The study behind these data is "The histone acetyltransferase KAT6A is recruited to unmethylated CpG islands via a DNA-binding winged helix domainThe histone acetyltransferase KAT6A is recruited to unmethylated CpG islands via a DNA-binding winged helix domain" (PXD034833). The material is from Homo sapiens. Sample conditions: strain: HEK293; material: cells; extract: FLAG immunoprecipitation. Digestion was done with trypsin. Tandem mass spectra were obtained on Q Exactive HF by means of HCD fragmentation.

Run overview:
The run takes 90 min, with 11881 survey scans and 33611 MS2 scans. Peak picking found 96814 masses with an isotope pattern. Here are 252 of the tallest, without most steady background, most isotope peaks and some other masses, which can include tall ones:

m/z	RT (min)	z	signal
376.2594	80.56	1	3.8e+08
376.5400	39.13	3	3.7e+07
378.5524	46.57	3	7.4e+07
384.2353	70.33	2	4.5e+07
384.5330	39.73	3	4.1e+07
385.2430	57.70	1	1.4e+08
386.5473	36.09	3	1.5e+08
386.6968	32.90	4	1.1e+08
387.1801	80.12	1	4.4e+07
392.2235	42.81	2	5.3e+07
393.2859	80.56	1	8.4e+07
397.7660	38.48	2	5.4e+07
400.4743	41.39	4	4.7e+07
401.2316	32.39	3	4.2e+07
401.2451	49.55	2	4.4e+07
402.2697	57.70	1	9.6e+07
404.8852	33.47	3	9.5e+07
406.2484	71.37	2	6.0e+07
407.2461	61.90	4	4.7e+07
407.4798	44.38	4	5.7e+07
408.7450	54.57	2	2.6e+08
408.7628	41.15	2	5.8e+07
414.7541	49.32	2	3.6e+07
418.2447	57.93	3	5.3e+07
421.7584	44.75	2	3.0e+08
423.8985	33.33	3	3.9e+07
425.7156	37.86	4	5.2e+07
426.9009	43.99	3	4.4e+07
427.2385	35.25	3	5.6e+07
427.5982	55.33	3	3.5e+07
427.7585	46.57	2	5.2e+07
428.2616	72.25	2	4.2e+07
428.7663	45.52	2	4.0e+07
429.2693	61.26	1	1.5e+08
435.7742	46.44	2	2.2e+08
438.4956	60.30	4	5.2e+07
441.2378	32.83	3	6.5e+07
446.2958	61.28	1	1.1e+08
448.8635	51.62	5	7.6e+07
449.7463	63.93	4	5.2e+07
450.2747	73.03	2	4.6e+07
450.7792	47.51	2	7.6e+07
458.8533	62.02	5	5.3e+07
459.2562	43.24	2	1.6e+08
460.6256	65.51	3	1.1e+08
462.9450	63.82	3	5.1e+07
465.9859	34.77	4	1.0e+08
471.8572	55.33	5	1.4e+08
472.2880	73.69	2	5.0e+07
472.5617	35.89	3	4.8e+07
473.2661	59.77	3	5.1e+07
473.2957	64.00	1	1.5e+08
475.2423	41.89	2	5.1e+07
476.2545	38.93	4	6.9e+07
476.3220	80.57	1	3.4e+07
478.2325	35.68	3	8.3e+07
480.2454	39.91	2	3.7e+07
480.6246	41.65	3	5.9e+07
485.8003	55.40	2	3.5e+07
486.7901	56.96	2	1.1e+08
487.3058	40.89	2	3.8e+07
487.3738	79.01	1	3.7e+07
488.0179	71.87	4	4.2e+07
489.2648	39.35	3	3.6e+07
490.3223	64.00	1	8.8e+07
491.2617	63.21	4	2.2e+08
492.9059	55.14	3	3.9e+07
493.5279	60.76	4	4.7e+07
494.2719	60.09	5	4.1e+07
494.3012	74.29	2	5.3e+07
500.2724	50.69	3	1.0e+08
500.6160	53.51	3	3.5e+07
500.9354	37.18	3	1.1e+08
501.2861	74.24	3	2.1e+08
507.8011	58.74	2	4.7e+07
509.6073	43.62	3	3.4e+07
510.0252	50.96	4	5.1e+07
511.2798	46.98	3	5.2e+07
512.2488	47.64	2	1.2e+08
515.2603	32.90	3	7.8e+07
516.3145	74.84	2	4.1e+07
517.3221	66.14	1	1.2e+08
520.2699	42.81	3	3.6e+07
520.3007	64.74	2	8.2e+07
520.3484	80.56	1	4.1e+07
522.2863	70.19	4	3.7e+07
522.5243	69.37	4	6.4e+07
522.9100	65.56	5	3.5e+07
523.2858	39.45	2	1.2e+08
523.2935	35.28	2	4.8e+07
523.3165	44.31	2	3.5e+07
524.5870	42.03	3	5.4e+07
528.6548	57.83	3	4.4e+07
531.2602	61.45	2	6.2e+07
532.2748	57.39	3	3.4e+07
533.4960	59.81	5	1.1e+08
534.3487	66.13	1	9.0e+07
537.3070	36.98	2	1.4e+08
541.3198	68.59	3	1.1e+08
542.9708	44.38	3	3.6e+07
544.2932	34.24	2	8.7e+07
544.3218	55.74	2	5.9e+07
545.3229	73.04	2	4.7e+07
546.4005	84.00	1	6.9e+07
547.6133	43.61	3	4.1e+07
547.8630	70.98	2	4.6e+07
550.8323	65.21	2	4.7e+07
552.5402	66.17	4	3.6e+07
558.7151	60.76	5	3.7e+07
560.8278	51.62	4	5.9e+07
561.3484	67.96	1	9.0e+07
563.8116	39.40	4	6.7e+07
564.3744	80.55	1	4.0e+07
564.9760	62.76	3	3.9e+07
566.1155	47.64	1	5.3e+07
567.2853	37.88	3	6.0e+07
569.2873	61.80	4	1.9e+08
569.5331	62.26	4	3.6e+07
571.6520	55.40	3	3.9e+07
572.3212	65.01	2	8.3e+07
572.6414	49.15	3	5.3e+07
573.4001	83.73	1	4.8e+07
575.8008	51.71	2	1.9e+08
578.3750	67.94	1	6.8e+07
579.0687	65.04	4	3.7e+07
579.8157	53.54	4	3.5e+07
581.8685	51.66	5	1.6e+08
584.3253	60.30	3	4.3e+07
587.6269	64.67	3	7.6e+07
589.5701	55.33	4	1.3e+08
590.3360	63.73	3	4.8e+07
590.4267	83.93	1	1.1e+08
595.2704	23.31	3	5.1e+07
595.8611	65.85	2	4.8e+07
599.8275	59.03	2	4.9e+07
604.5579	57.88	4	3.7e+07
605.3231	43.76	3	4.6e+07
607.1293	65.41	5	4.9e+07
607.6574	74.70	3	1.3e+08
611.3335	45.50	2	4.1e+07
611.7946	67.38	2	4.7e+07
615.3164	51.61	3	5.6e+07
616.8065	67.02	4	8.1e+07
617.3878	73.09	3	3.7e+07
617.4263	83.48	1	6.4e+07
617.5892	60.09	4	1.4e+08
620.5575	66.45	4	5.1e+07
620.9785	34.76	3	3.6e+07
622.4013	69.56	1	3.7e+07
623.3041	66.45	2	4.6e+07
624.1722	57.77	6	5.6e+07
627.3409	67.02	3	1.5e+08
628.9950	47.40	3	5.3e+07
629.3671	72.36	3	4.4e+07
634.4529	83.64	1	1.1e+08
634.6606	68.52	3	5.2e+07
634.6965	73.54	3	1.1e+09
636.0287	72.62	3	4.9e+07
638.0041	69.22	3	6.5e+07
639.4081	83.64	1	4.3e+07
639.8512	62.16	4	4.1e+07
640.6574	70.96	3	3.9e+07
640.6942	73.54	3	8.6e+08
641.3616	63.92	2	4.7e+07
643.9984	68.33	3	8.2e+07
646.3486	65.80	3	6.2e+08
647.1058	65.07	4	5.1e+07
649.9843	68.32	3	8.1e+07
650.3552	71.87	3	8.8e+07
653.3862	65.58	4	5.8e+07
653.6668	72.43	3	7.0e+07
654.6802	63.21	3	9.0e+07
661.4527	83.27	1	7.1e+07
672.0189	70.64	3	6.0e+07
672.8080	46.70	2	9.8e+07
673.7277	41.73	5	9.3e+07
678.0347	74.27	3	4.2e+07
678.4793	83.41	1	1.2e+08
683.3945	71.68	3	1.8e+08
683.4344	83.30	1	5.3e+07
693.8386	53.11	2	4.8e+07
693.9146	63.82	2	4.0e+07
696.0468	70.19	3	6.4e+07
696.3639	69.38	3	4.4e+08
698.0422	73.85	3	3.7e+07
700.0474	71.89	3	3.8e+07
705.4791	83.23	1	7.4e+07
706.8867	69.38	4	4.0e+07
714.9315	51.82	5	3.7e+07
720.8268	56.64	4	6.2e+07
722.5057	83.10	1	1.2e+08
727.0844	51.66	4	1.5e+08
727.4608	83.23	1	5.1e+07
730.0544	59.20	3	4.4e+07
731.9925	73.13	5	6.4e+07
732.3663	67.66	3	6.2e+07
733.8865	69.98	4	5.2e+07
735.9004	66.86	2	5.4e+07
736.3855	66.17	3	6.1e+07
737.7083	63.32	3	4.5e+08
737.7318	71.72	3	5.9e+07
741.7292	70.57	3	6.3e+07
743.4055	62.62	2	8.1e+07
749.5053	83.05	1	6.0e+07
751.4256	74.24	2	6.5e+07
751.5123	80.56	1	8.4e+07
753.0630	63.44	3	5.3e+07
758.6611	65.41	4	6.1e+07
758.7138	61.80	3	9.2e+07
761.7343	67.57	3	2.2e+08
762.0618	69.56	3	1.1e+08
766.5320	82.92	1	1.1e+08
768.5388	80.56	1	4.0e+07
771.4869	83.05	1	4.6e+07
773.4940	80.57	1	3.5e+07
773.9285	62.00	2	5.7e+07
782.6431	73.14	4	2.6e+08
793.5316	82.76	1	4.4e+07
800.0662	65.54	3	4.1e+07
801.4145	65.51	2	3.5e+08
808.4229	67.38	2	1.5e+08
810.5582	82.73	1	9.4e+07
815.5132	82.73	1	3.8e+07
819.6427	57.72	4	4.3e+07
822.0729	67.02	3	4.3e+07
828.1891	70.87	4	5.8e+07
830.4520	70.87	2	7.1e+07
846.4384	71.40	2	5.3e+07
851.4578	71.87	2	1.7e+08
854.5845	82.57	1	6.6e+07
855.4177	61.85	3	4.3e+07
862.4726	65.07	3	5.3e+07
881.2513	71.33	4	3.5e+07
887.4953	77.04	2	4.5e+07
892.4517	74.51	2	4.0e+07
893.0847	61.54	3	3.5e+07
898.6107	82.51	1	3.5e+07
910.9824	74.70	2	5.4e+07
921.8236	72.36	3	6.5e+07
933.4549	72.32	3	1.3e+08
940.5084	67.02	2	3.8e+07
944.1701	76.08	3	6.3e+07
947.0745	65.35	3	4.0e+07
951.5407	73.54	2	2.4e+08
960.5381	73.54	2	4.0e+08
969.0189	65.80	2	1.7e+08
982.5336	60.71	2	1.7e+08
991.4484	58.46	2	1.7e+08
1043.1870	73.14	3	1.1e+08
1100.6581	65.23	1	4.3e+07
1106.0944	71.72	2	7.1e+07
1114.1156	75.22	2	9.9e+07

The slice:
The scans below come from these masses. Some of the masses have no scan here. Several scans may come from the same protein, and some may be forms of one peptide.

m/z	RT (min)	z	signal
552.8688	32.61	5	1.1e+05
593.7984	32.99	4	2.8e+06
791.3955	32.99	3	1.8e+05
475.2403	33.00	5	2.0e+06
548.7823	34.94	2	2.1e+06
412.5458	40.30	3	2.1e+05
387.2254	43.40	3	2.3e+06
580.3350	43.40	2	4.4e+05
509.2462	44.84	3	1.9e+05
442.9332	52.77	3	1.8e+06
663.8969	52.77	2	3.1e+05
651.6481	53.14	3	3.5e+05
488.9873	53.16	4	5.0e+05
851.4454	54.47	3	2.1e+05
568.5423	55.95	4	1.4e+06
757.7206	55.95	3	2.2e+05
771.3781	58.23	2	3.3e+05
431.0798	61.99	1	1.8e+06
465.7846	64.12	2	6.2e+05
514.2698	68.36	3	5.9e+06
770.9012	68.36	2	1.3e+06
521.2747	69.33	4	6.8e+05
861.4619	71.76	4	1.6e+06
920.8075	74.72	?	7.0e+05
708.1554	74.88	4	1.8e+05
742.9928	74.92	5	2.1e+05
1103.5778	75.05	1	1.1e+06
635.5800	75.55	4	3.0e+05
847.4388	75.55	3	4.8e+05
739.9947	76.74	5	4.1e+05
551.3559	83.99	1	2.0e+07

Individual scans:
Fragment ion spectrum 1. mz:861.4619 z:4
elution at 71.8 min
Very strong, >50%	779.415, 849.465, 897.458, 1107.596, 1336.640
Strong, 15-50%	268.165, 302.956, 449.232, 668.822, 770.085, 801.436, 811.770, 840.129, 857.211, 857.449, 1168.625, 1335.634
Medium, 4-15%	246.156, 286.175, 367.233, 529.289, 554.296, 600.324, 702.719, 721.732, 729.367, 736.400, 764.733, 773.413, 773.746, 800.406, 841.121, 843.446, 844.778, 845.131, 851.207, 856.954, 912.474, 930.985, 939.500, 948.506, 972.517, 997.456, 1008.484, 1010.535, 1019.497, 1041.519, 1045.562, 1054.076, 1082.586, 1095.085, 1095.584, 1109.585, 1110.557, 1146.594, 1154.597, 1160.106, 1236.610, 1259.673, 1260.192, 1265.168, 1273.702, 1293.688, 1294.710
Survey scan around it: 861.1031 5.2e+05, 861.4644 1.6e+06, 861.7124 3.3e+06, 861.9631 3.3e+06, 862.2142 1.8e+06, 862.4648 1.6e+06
Assigned peaks: 246.156 is y2, 529.289 is y4, 600.324 is y5, 729.367 is y6, 800.406 is y7, 897.458 is y8, 449.232 is y8++, 1010.535 is y9, 1107.596 is y10, 554.296 is y10++, 801.436 is y22+++, 912.474 is b8, 1041.519 is b9, 702.719 is b19+++, 736.400 is b20+++, 1168.625 is b21++, 779.415 is b21+++, 811.770 is b22+++, 1273.702 is b23++, 849.465 is b23+++, 948.506 is b26+++, 1095.085 is b20-H2O++, 1095.584 is b20-NH3++, 1160.106 is b21-NH3++, 1265.168 is b23-NH3++, 856.954 is precursor-H2O++++, 857.211 is precursor-NH3++++
Putative peptide: ALLEREAEEARRQLAALGQTEPLPAEAPWAR (good)
Source protein: Rho guanine nucleotide exchange factor 2 (ARHGEF2, Q92974)

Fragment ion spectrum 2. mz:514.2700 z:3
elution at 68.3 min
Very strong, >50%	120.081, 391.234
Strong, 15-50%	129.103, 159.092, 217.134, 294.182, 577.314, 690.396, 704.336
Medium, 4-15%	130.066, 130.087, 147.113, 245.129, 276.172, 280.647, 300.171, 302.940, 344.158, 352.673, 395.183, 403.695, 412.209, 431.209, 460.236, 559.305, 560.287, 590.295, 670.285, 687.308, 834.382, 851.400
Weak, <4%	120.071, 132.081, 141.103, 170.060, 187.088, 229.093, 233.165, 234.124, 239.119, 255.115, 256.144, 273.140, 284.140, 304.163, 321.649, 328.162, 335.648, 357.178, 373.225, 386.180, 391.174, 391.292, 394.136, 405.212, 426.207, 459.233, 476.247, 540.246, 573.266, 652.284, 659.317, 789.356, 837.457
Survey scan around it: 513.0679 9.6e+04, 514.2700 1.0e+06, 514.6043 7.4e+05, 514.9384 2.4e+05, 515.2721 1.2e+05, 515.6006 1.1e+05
Assigned peaks: 147.113 is y1, 294.182 is y2, 391.234 is y3, 577.314 is y4, 690.396 is y5, 837.457 is y6, 276.172 is b2, 405.212 is b3, 476.247 is b4, 590.295 is b5, 704.336 is b6, 352.673 is b6++, 851.400 is b7, 426.207 is b7++, 129.103 is y1-H2O, 130.087 is y1-NH3, 373.225 is y3-H2O, 559.305 is y4-H2O, 560.287 is y4-NH3, 280.647 is y4-NH3++, 573.266 is b5-NH3, 687.308 is b6-NH3, 344.158 is b6-NH3++, 834.382 is b7-NH3, 217.134 is int(PF-CO), 229.093 is int(NN), 245.129 is int(PF), 256.144 is int(WP-CO), 284.140 is int(WP), 300.171 is int(LW), 431.209 is int(WPF), 120.081 is F immonium, 159.092 is W immonium
Putative peptide: FKEANNFLWPFK (firm)
Source protein: Large ribosomal subunit protein uL30 (RPL7, P18124)

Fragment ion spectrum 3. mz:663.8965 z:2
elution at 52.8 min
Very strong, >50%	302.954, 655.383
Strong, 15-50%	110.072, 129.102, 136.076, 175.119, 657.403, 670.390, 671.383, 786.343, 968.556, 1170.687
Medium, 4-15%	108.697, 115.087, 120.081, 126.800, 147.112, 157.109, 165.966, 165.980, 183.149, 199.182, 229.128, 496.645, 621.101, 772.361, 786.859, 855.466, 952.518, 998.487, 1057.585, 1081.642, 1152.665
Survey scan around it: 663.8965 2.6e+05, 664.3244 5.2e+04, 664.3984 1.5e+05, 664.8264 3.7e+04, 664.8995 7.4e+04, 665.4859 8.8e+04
Assigned peaks: 175.119 is y1, 657.403 is y6, 1057.585 is y10, 1170.687 is y11, 670.390 is b6, 855.466 is b8, 968.556 is b9, 1081.642 is b10, 1152.665 is b11, 157.109 is y1-H2O, 229.128 is y2-NH3, 655.383 is precursor-NH3++
Putative peptide: RIALTDNALIAR (firm)
Source protein: Large ribosomal subunit protein uL30 (RPL7, P18124)

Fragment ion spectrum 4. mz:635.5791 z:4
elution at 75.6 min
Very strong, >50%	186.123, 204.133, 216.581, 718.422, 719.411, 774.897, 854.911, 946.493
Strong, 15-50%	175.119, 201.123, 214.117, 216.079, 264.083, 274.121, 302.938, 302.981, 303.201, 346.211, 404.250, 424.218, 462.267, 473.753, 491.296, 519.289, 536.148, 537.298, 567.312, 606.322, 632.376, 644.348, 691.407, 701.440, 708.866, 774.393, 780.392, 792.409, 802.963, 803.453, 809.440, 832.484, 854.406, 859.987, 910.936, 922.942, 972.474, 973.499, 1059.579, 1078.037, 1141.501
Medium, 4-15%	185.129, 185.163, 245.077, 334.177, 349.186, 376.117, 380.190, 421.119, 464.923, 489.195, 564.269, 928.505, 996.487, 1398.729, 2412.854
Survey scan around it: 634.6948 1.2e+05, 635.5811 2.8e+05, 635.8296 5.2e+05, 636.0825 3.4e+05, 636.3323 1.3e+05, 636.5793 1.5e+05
Assigned peaks: 204.133 is y2, 303.201 is y3, 404.250 is y4, 567.312 is y5, 809.440 is y7, 946.493 is y8, 473.753 is y8++, 1059.579 is y9, 644.348 is y11++, 708.866 is y12++, 774.393 is y13++, 854.406 is y14++, 910.936 is y15++, 780.392 is y20+++, 201.123 is b2, 606.322 is b6, 719.411 is b7, 832.484 is b8, 186.123 is y2-H2O, 792.409 is y7-NH3, 1398.729 is y12-H2O, 691.407 is a7, 245.077 is int(ED), 274.121 is int(IC[Carbamidomethyl]), 334.177 is int(YGI), 349.186 is int(GKY), 376.117 is int(MED), 380.190 is int(IHE), 421.119 is int(C[Carbamidomethyl]ME), 462.267 is int(LGKY), 536.148 is int(C[Carbamidomethyl]MED), 774.897 is y13++ iso1, 854.911 is y14++ iso1
Putative peptide: SLGKYGIIC[Carbamidomethyl]MEDLIHEIYTVGK (firm)
Source protein: Large ribosomal subunit protein uL30 (RPL7, P18124)

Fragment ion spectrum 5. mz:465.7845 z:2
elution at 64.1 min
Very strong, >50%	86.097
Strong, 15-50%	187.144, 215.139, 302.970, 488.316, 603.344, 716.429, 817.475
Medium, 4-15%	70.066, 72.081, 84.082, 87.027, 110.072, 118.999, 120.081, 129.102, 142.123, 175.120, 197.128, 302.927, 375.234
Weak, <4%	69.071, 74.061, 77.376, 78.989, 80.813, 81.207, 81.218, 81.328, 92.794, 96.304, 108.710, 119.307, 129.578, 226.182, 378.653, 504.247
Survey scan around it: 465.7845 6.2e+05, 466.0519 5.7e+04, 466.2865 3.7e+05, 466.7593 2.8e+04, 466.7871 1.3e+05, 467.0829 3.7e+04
Assigned peaks: 175.120 is y1, 375.234 is y3, 488.316 is y4, 603.344 is y5, 716.429 is y6, 817.475 is y7, 215.139 is b2, 197.128 is b2-H2O, 187.144 is a2, 74.061 is T immonium, 86.097 is L/I immonium
Putative peptide: ITLDLLSR (firm)
Source protein: AF4/FMR2 family member 1 (AFF1, P51825)

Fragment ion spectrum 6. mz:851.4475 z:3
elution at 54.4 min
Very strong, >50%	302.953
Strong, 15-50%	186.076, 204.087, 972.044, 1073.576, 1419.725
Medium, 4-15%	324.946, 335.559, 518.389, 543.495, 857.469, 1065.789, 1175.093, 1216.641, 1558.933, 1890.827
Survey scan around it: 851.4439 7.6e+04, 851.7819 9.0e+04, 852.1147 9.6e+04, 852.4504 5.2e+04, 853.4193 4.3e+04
Assigned peaks: no ion series assigned
Putative peptide: none found

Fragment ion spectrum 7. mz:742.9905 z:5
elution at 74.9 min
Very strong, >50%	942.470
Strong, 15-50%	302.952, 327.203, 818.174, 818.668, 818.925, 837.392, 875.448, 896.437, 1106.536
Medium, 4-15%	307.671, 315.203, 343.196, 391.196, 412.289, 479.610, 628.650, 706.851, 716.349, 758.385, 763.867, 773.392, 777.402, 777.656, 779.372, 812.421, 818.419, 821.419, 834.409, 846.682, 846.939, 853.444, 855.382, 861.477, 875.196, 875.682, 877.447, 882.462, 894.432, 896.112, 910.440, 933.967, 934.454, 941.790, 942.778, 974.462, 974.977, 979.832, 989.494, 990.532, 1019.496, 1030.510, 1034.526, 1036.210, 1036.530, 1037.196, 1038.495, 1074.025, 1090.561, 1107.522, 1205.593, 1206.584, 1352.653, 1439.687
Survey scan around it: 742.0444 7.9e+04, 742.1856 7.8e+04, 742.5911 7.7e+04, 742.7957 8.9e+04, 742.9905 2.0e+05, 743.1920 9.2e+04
Assigned peaks: 307.671 is y5++, 910.440 is y15++, 974.462 is y16++, 1038.495 is y17++, 1074.025 is y18++, 716.349 is y18+++, 896.112 is y24+++, 941.790 is y25+++, 1036.210 is y28+++, 1090.561 is y29+++, 327.203 is b3, 942.470 is y16-CH4SO++
Putative peptide: LVNLYGLLHGLQAAVAQQDTLM[Oxidation]EARFPEGPERR as its M+2 isotope (fair); else LVNLYGLLHGLQ[Deamidated]AAVAQQDTLM[Oxidation]EARFPEGPERR as its M+1 isotope (speculative)
A deamidated peptide is hard to tell from a heavier isotope of the unmodified one.
Source protein: Rho guanine nucleotide exchange factor 2 (ARHGEF2, Q92974)

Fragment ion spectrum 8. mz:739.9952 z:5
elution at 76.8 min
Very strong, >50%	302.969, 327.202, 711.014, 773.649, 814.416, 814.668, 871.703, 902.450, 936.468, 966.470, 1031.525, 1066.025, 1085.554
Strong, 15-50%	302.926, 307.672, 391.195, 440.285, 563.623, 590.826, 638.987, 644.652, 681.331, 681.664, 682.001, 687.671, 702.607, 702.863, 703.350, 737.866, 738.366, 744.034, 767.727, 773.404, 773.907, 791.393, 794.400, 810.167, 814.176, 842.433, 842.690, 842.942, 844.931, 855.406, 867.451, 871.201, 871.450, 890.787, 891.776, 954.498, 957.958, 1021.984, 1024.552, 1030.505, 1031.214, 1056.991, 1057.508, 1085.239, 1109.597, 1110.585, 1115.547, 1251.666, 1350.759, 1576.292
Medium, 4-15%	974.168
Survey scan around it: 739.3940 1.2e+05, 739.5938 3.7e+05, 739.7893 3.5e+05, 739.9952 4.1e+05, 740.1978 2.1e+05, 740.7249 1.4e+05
Assigned peaks: 307.672 is y5++, 737.866 is y12++, 794.400 is y13++, 844.931 is y14++, 563.623 is y14+++, 902.450 is y15++, 966.470 is y16++, 644.652 is y16+++, 1030.505 is y17++, 1066.025 is y18++, 711.014 is y18+++, 1115.547 is y19++, 744.034 is y19+++, 767.727 is y20+++, 791.393 is y21+++, 890.787 is y24+++, 936.468 is y25+++, 974.168 is y26+++, 1085.239 is y29+++, 327.202 is b3, 440.285 is b4, 957.958 is y16-NH3++, 1021.984 is y17-NH3++, 1057.508 is y18-NH3++, 391.195 is int(NLY), 738.366 is y12++ iso1
Putative peptide: LVNLYGLLHGLQAAVAQQDTLMEARFPEGPERR as its M+3 isotope (firm)
Source protein: Rho guanine nucleotide exchange factor 2 (ARHGEF2, Q92974)

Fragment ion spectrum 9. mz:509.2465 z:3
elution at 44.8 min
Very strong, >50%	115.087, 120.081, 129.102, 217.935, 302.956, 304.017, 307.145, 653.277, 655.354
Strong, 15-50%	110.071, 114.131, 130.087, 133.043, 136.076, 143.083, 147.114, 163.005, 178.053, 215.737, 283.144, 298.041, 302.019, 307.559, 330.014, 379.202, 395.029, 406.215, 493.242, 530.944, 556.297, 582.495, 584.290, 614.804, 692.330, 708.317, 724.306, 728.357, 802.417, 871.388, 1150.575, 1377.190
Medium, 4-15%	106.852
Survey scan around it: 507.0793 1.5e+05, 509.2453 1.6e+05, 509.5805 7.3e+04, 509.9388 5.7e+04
Assigned peaks: 147.114 is y1, 307.145 is y2, 406.215 is y3, 493.242 is y4, 653.277 is y5, 724.306 is y6, 871.388 is y7, 692.330 is y11++, 143.083 is b2, 655.354 is b6, 802.417 is b7, 129.102 is y1-H2O, 130.087 is y1-NH3, 115.087 is a2, 120.081 is F immonium, 133.043 is C(cam) immonium
Putative peptide: AADRIQFAC[Carbamidomethyl]SVC[Carbamidomethyl]K (firm)
Source protein: A-kinase anchor protein 8 (AKAP8, O43823)

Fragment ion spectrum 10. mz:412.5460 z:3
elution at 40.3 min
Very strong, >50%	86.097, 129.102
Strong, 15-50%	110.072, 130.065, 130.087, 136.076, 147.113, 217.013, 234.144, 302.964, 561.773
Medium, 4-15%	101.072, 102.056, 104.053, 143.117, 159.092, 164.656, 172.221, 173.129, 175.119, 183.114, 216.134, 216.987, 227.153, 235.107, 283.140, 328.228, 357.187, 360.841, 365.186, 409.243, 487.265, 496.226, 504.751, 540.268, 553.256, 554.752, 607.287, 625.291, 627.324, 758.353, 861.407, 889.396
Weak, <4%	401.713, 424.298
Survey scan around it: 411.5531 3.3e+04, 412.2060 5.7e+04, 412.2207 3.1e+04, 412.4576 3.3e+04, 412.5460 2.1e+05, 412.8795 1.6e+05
Assigned peaks: 147.113 is y1, 234.144 is y2, 365.186 is y3, 496.226 is y4, 504.751 is y8++, 561.773 is y9++, 129.102 is y1-H2O, 130.087 is y1-NH3, 216.134 is y2-H2O, 553.256 is y9-NH3++, 86.097 is L/I immonium, 101.072 is Q immonium, 104.053 is M immonium
Putative peptide: INQRLDMMSK (firm)
Source protein: A-kinase anchor protein 8 (AKAP8, O43823)

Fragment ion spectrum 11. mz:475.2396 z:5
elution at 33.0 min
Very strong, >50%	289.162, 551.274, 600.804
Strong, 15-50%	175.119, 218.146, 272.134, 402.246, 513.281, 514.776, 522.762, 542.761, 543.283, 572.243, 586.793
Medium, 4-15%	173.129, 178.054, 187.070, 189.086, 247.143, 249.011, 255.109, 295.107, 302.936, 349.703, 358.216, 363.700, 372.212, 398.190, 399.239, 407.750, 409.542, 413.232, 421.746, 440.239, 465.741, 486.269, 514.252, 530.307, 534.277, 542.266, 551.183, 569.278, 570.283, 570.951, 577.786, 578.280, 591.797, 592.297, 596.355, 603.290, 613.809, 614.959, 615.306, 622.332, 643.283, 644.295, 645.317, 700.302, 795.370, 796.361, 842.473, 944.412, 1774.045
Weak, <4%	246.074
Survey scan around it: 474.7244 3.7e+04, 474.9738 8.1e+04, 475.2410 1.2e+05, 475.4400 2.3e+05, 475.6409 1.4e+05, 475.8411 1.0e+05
Assigned peaks: 175.119 is y1, 289.162 is y2, 402.246 is y3, 530.307 is y4, 465.741 is y7++, 522.762 is y8++, 551.274 is y9++, 586.793 is y10++, 644.295 is y11++, 596.355 is b5, 372.212 is b6++, 421.746 is b7++, 486.269 is b8++, 514.776 is b9++, 543.283 is b10++, 600.804 is b11++, 614.959 is b17+++, 272.134 is y2-NH3, 513.281 is y4-NH3, 514.252 is y8-NH3++, 542.266 is y9-H2O++, 542.761 is y9-NH3++, 577.786 is y10-H2O++, 578.280 is y10-NH3++, 363.700 is b6-NH3++, 413.232 is b7-NH3++, 534.277 is b10-H2O++, 591.797 is b11-H2O++, 592.297 is b11-NH3++, 187.070 is int(EG), 247.143 is int(FV)
Putative peptide: KKTTHFVEGGDAGNREDQINR (firm)
Source protein: Large ribosomal subunit protein uL30 (RPL7, P18124)

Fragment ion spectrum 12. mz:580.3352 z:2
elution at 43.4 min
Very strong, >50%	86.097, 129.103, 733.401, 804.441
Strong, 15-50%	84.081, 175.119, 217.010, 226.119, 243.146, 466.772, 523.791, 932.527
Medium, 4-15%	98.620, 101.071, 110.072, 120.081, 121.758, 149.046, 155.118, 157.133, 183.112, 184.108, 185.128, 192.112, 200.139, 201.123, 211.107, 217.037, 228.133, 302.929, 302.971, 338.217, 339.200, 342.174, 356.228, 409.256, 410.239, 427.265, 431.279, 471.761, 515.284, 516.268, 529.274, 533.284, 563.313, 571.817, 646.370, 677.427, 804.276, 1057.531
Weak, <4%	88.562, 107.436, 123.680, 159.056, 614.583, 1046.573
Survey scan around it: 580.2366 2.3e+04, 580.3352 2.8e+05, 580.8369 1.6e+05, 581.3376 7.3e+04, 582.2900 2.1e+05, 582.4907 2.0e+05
Assigned peaks: 175.119 is y1, 533.284 is y4, 646.370 is y5, 733.401 is y6, 804.441 is y7, 932.527 is y8, 466.772 is y8++, 1046.573 is y9, 523.791 is y9++, 228.133 is b2, 356.228 is b3, 427.265 is b4, 515.284 is y9-NH3++, 211.107 is b2-NH3, 338.217 is b3-H2O, 339.200 is b3-NH3, 409.256 is b4-H2O, 410.239 is b4-NH3, 200.139 is a2, 571.817 is precursor-NH3++, 183.112 is int(SI-H2O), 201.123 is int(SI), 243.146 is int(NK), 84.081 is K-NH3 immonium, 86.097 is L/I immonium
Putative peptide: LNKASINMLR (firm)
Source protein: Large ribosomal subunit protein uL30 (RPL7, P18124)

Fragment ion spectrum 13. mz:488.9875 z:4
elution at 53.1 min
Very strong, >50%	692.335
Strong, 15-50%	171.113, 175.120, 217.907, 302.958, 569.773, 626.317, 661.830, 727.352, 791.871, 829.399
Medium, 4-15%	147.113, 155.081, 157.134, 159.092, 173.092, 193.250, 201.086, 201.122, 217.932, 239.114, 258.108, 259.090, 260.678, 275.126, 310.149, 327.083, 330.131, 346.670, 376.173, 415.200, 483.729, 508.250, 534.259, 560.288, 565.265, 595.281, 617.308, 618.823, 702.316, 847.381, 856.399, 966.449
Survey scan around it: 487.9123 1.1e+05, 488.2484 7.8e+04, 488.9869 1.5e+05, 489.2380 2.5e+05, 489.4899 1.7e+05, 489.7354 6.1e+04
Assigned peaks: 175.120 is y1, 508.250 is y4, 595.281 is y5, 692.335 is y6, 346.670 is y6++, 829.399 is y7, 415.200 is y7++, 966.449 is y8, 483.729 is y8++, 534.259 is y9++, 569.773 is y10++, 626.317 is y11++, 661.830 is y12++, 727.352 is y13++, 791.871 is y14++, 856.399 is y15++, 171.113 is b2, 702.316 is b7, 617.308 is y11-H2O++, 847.381 is y15-H2O++, 155.081 is int(AT-H2O), 173.092 is int(AT), 201.086 is int(AE), 239.114 is int(TH), 258.108 is int(GAE), 259.090 is int(EE), 275.126 is int(HH), 310.149 is int(ATH), 330.131 is int(AEE), 376.173 is int(THH)
Putative peptide: LGAEEMALATHHPSAFDR (firm)
Source protein: BCL11 transcription factor A (BCL11A, Q9H165)

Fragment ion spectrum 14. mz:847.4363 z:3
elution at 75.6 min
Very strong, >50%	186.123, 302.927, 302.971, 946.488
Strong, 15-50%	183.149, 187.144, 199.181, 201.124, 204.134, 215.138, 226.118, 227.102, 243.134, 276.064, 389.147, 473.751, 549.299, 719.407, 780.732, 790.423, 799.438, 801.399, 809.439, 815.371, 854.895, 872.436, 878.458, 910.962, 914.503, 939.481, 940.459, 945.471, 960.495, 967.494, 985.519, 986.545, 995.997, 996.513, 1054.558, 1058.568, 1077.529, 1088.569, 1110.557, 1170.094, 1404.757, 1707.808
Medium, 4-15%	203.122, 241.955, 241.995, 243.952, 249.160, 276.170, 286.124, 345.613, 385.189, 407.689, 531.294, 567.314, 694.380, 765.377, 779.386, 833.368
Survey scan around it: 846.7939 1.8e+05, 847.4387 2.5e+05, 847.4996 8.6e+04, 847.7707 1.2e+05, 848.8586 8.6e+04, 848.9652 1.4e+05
Assigned peaks: 204.134 is y2, 567.314 is y5, 809.439 is y7, 946.488 is y8, 473.751 is y8++, 1707.808 is y14, 910.962 is y15++, 967.494 is y16++, 995.997 is y17++, 1077.529 is y18++, 1170.094 is y20++, 201.124 is b2, 549.299 is b5, 719.407 is b7, 186.123 is y2-H2O, 765.377 is y13-H2O++, 531.294 is b5-H2O, 1110.557 is b19-NH3++
Putative peptide: SLGKYGIIC[Carbamidomethyl]MEDLIHEIYTVGK as its M+1 isotope (good)
Source protein: Large ribosomal subunit protein uL30 (RPL7, P18124)

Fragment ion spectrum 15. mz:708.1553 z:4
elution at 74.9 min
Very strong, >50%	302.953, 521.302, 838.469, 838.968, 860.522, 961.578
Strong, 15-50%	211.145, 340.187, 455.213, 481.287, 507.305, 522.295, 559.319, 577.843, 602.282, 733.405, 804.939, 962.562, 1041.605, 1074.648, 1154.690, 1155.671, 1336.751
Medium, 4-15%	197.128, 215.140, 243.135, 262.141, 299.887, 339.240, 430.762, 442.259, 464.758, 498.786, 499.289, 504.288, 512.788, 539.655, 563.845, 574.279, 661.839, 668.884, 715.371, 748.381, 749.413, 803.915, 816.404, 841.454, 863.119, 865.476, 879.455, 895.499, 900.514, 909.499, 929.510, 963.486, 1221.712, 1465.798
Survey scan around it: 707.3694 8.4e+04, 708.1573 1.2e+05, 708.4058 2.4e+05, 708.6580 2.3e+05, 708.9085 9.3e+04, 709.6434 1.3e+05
Assigned peaks: 262.141 is y2, 522.295 is y4, 860.522 is y7, 430.762 is y7++, 961.578 is y8, 481.287 is y8++, 1074.648 is y9, 1221.712 is y10, 1336.751 is y11, 668.884 is y11++, 1465.798 is y12, 733.405 is y12++, 838.469 is y14++, 559.319 is y14+++, 464.758 is b8++, 1041.605 is b9, 521.302 is b9++, 1154.690 is b10, 577.843 is b10++, 804.939 is b14++, 504.288 is y4-H2O, 512.788 is b9-NH3++, 197.128 is int(IT-H2O), 211.145 is int(IP), 215.140 is int(IT), 243.135 is int(LE), 339.240 is int(PLK), 340.187 is int(PIE), 455.213 is int(PIED), 602.282 is int(PIEDF), 715.371 is int(PIEDFI), 838.968 is y14++ iso1
Putative peptide: KLEKATQELIPIEDFITPLKFLDK (good)
Source protein: Large ribosomal subunit protein mL40 (MRPL40, Q9NQ50)

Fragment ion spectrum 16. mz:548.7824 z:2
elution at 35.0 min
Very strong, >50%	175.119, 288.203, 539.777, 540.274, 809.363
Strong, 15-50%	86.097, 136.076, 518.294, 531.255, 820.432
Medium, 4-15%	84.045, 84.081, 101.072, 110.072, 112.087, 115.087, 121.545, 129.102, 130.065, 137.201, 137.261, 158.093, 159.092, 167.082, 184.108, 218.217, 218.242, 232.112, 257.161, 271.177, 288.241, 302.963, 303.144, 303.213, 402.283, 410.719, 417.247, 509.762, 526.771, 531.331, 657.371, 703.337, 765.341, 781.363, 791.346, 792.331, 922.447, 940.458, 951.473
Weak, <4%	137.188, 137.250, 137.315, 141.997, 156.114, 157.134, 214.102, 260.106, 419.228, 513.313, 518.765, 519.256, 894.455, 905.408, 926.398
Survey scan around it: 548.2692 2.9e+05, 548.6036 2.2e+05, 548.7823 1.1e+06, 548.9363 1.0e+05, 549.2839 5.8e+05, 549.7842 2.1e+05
Assigned peaks: 175.119 is y1, 288.203 is y2, 417.247 is y3, 518.294 is y4, 260.106 is b2, 809.363 is b6, 922.447 is b7, 158.093 is y1-NH3, 271.177 is y2-NH3, 657.371 is y5-NH3, 820.432 is y6-NH3, 410.719 is y6-NH3++, 951.473 is y7-NH3, 791.346 is b6-H2O, 792.331 is b6-NH3, 101.072 is a1, 232.112 is a2, 781.363 is a6, 894.455 is a7, 539.777 is precursor-H2O++, 540.274 is precursor-NH3++, 84.045 is E-H2O immonium, 86.097 is L/I immonium, 112.087 is R-NH3 immonium, 136.076 is Y immonium
Putative peptide: QMYRTEIR (firm)
Source protein: Large ribosomal subunit protein uL30 (RPL7, P18124)

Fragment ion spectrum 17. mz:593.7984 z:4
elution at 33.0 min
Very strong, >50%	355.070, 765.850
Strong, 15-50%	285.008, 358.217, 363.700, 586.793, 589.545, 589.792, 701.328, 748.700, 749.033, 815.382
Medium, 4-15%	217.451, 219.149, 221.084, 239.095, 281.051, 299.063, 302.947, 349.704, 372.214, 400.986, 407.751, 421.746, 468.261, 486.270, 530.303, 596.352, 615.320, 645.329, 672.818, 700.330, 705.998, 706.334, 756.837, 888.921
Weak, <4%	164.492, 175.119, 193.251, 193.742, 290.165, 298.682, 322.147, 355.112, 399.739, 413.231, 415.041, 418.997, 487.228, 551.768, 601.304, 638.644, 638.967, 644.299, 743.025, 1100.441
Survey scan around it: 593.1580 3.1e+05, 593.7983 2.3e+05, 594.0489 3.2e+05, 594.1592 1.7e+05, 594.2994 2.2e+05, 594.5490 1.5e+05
The same neutral mass as scan 11, in a different charge state and at about the same time. Shared peaks include scan 11's b5, b6++, b7++, b8++, y1, y4, y10++ and y11++.
Assigned peaks: 175.119 is y1, 530.303 is y4, 645.329 is y5, 586.793 is y10++, 644.299 is y11++, 672.818 is y12++, 701.328 is y13++, 765.850 is y14++, 815.382 is y15++, 888.921 is y16++, 638.644 is y17+++, 705.998 is y19+++, 748.700 is y20+++, 596.352 is b5, 298.682 is b5++, 372.214 is b6++, 421.746 is b7++, 486.270 is b8++, 756.837 is y14-H2O++, 290.165 is b5-NH3++, 363.700 is b6-NH3++, 413.231 is b7-NH3++, 589.545 is precursor-NH3++++, 468.261 is int(KTTH), 487.228 is int(TTHF), 589.792 is precursor-NH3++++ iso1, 706.334 is y19+++ iso1, 749.033 is y20+++ iso1
Putative peptide: KKTTHFVEGGDAGNREDQINR (firm)
Source protein: Large ribosomal subunit protein uL30 (RPL7, P18124)

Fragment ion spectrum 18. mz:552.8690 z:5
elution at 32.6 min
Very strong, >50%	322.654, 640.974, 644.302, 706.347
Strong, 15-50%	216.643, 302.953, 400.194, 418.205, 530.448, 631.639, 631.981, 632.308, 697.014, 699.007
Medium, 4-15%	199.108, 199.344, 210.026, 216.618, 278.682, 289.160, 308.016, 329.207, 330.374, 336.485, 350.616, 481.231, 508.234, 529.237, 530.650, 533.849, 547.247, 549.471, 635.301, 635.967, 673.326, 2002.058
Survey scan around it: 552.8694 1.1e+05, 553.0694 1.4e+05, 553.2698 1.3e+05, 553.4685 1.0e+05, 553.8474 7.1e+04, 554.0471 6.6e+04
Assigned peaks: 289.160 is y3, 418.205 is y4, 547.247 is y5, 644.302 is y6, 322.654 is y6++, 699.007 is y22+++, 400.194 is b3, 529.237 is b4, 640.974 is b19+++, 673.326 is b20+++, 706.347 is b21+++, 549.471 is precursor-NH3^5
Putative peptide: RQDEHSGTRAEGSRPGGAAPVPEEGGR (good)
Source protein: Ras-related protein Rab-34, isoform NARR (RAB34, P0DI83)

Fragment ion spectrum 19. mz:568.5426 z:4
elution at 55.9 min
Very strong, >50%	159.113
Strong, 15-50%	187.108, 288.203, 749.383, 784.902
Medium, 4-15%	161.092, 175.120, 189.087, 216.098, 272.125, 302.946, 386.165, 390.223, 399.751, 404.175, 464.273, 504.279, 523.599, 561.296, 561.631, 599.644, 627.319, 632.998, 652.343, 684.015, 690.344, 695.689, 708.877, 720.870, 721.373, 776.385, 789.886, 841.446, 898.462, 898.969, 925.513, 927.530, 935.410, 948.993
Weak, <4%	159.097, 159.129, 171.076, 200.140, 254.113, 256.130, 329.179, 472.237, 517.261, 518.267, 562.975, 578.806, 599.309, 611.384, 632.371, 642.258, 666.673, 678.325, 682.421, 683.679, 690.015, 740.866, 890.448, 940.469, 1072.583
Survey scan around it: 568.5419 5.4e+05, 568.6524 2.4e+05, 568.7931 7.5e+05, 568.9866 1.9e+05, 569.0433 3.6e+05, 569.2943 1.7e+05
Assigned peaks: 175.120 is y1, 399.751 is y7++, 927.530 is y8, 464.273 is y8++, 578.806 is y10++, 652.343 is y11++, 720.870 is y12++, 749.383 is y13++, 784.902 is y14++, 523.599 is y14+++, 841.446 is y15++, 561.296 is y15+++, 898.462 is y16++, 599.309 is y16+++, 948.993 is y17++, 632.998 is y17+++, 666.673 is y18+++, 695.689 is y19+++, 187.108 is b2, 740.866 is y13-NH3++, 776.385 is y14-NH3++, 940.469 is y17-NH3++, 256.130 is b3-H2O, 159.113 is a2, 161.092 is int(ST-CO), 171.076 is int(ST-H2O), 189.087 is int(ST), 216.098 is int(TN), 404.175 is int(STTN), 561.631 is y15+++ iso1, 599.644 is y16+++ iso1, 721.373 is y12++ iso1, 898.969 is y16++ iso1
Putative peptide: SVSTTNIAGHFNDESPLGLRR (firm)
Source protein: Rho guanine nucleotide exchange factor 2 (ARHGEF2, Q92974)

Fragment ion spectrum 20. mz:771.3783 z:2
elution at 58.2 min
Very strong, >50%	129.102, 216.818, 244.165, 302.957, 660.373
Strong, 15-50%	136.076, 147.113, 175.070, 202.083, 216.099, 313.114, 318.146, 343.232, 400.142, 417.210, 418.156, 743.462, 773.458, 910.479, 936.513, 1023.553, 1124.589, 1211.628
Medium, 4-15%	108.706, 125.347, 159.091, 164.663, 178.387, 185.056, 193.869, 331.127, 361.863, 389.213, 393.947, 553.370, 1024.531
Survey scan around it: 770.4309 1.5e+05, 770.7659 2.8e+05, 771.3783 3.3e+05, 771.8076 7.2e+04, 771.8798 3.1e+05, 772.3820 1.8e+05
Assigned peaks: no ion series assigned
Putative peptide: unknown

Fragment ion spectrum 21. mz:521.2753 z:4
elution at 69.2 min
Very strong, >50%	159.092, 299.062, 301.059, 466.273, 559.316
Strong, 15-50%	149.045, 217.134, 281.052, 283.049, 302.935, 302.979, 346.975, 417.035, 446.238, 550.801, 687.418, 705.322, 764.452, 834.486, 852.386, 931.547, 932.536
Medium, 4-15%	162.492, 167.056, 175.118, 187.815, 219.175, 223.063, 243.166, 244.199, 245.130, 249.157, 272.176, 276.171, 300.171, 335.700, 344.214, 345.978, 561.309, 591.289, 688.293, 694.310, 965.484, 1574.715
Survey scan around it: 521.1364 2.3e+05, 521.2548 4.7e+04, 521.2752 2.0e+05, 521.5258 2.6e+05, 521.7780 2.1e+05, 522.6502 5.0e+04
Assigned peaks: 175.118 is y1, 272.176 is y2, 446.238 is y4, 559.316 is y5, 687.418 is y6, 344.214 is y6++, 834.486 is y7, 931.547 is y8, 466.273 is y8++, 276.171 is b2, 591.289 is b5, 705.322 is b6, 852.386 is b7, 965.484 is b8, 335.700 is y6-NH3++, 550.801 is y9-NH3++, 688.293 is b6-NH3, 217.134 is int(PF-CO), 245.130 is int(PF), 300.171 is int(LW), 159.092 is W immonium
Putative peptide: FKEAN[Deamidated]NFLWPFKLSSPR (fair); else FKEANN[Deamidated]FLWPFKLSSPR (speculative)
Localization is not certain.
Source protein: Large ribosomal subunit protein uL30 (RPL7, P18124)

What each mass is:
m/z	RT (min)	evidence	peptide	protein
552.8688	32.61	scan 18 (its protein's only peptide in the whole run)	RQDEHSGTRAEGSRPGGAAPVPEEGGR	RAB34 (rests on one peptide)
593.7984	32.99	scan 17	KKTTHFVEGGDAGNREDQINR	RPL7
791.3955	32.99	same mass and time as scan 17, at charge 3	KKTTHFVEGGDAGNREDQINR	RPL7
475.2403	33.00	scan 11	KKTTHFVEGGDAGNREDQINR	RPL7
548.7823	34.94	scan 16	QMYRTEIR	RPL7
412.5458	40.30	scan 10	INQRLDMMSK	AKAP8
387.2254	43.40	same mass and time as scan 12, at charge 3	LNKASINMLR	RPL7
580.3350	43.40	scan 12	LNKASINMLR	RPL7
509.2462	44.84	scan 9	AADRIQFAC[Carbamidomethyl]SVC[Carbamidomethyl]K	AKAP8
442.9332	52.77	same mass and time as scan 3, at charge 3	RIALTDNALIAR	RPL7
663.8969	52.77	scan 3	RIALTDNALIAR	RPL7
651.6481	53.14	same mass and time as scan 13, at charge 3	LGAEEMALATHHPSAFDR	BCL11A
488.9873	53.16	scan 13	LGAEEMALATHHPSAFDR	BCL11A
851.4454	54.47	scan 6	unassigned	-
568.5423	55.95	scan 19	SVSTTNIAGHFNDESPLGLRR	ARHGEF2
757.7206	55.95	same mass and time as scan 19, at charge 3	SVSTTNIAGHFNDESPLGLRR	ARHGEF2
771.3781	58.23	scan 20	unassigned	-
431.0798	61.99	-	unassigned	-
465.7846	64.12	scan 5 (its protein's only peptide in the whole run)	ITLDLLSR	AFF1 (rests on one peptide)
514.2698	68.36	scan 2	FKEANNFLWPFK	RPL7
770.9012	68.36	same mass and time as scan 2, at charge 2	FKEANNFLWPFK	RPL7
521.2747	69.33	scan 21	FKEAN[Deamidated]NFLWPFKLSSPR (site uncertain)	RPL7
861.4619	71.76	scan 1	ALLEREAEEARRQLAALGQTEPLPAEAPWAR	ARHGEF2
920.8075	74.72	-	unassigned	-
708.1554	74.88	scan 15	KLEKATQELIPIEDFITPLKFLDK	MRPL40
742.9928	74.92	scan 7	LVNLYGLLHGLQAAVAQQDTLM[Oxidation]EARFPEGPERR as its M+2 isotope (uncertain)	ARHGEF2
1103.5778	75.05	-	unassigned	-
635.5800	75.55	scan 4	SLGKYGIIC[Carbamidomethyl]MEDLIHEIYTVGK	RPL7
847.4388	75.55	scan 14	SLGKYGIIC[Carbamidomethyl]MEDLIHEIYTVGK as its M+1 isotope	RPL7
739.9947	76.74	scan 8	LVNLYGLLHGLQAAVAQQDTLMEARFPEGPERR as its M+3 isotope	ARHGEF2
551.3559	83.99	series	probably a PEG-type polymer or detergent, one of a series 44.026 Da apart in neutral mass	-

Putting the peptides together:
- Scans 1, 7, 8 and 19: 3 peptides of Rho guanine nucleotide exchange factor 2 (ARHGEF2, Q92974). These scans cover residues 149-169, 742-774 and 847-877 of its 986 residues.
- Scans 2, 3, 4, 11, 12, 14, 16, 17 and 21: 7 peptides of Large ribosomal subunit protein uL30 (RPL7, P18124). These scans cover residues 63-70, 125-134, 166-199, 201-217 and 222-242 of its 248 residues.
- Scans 9 and 10: 2 peptides of A-kinase anchor protein 8 (AKAP8, O43823). These scans cover residues 96-105 and 384-396 of its 692 residues.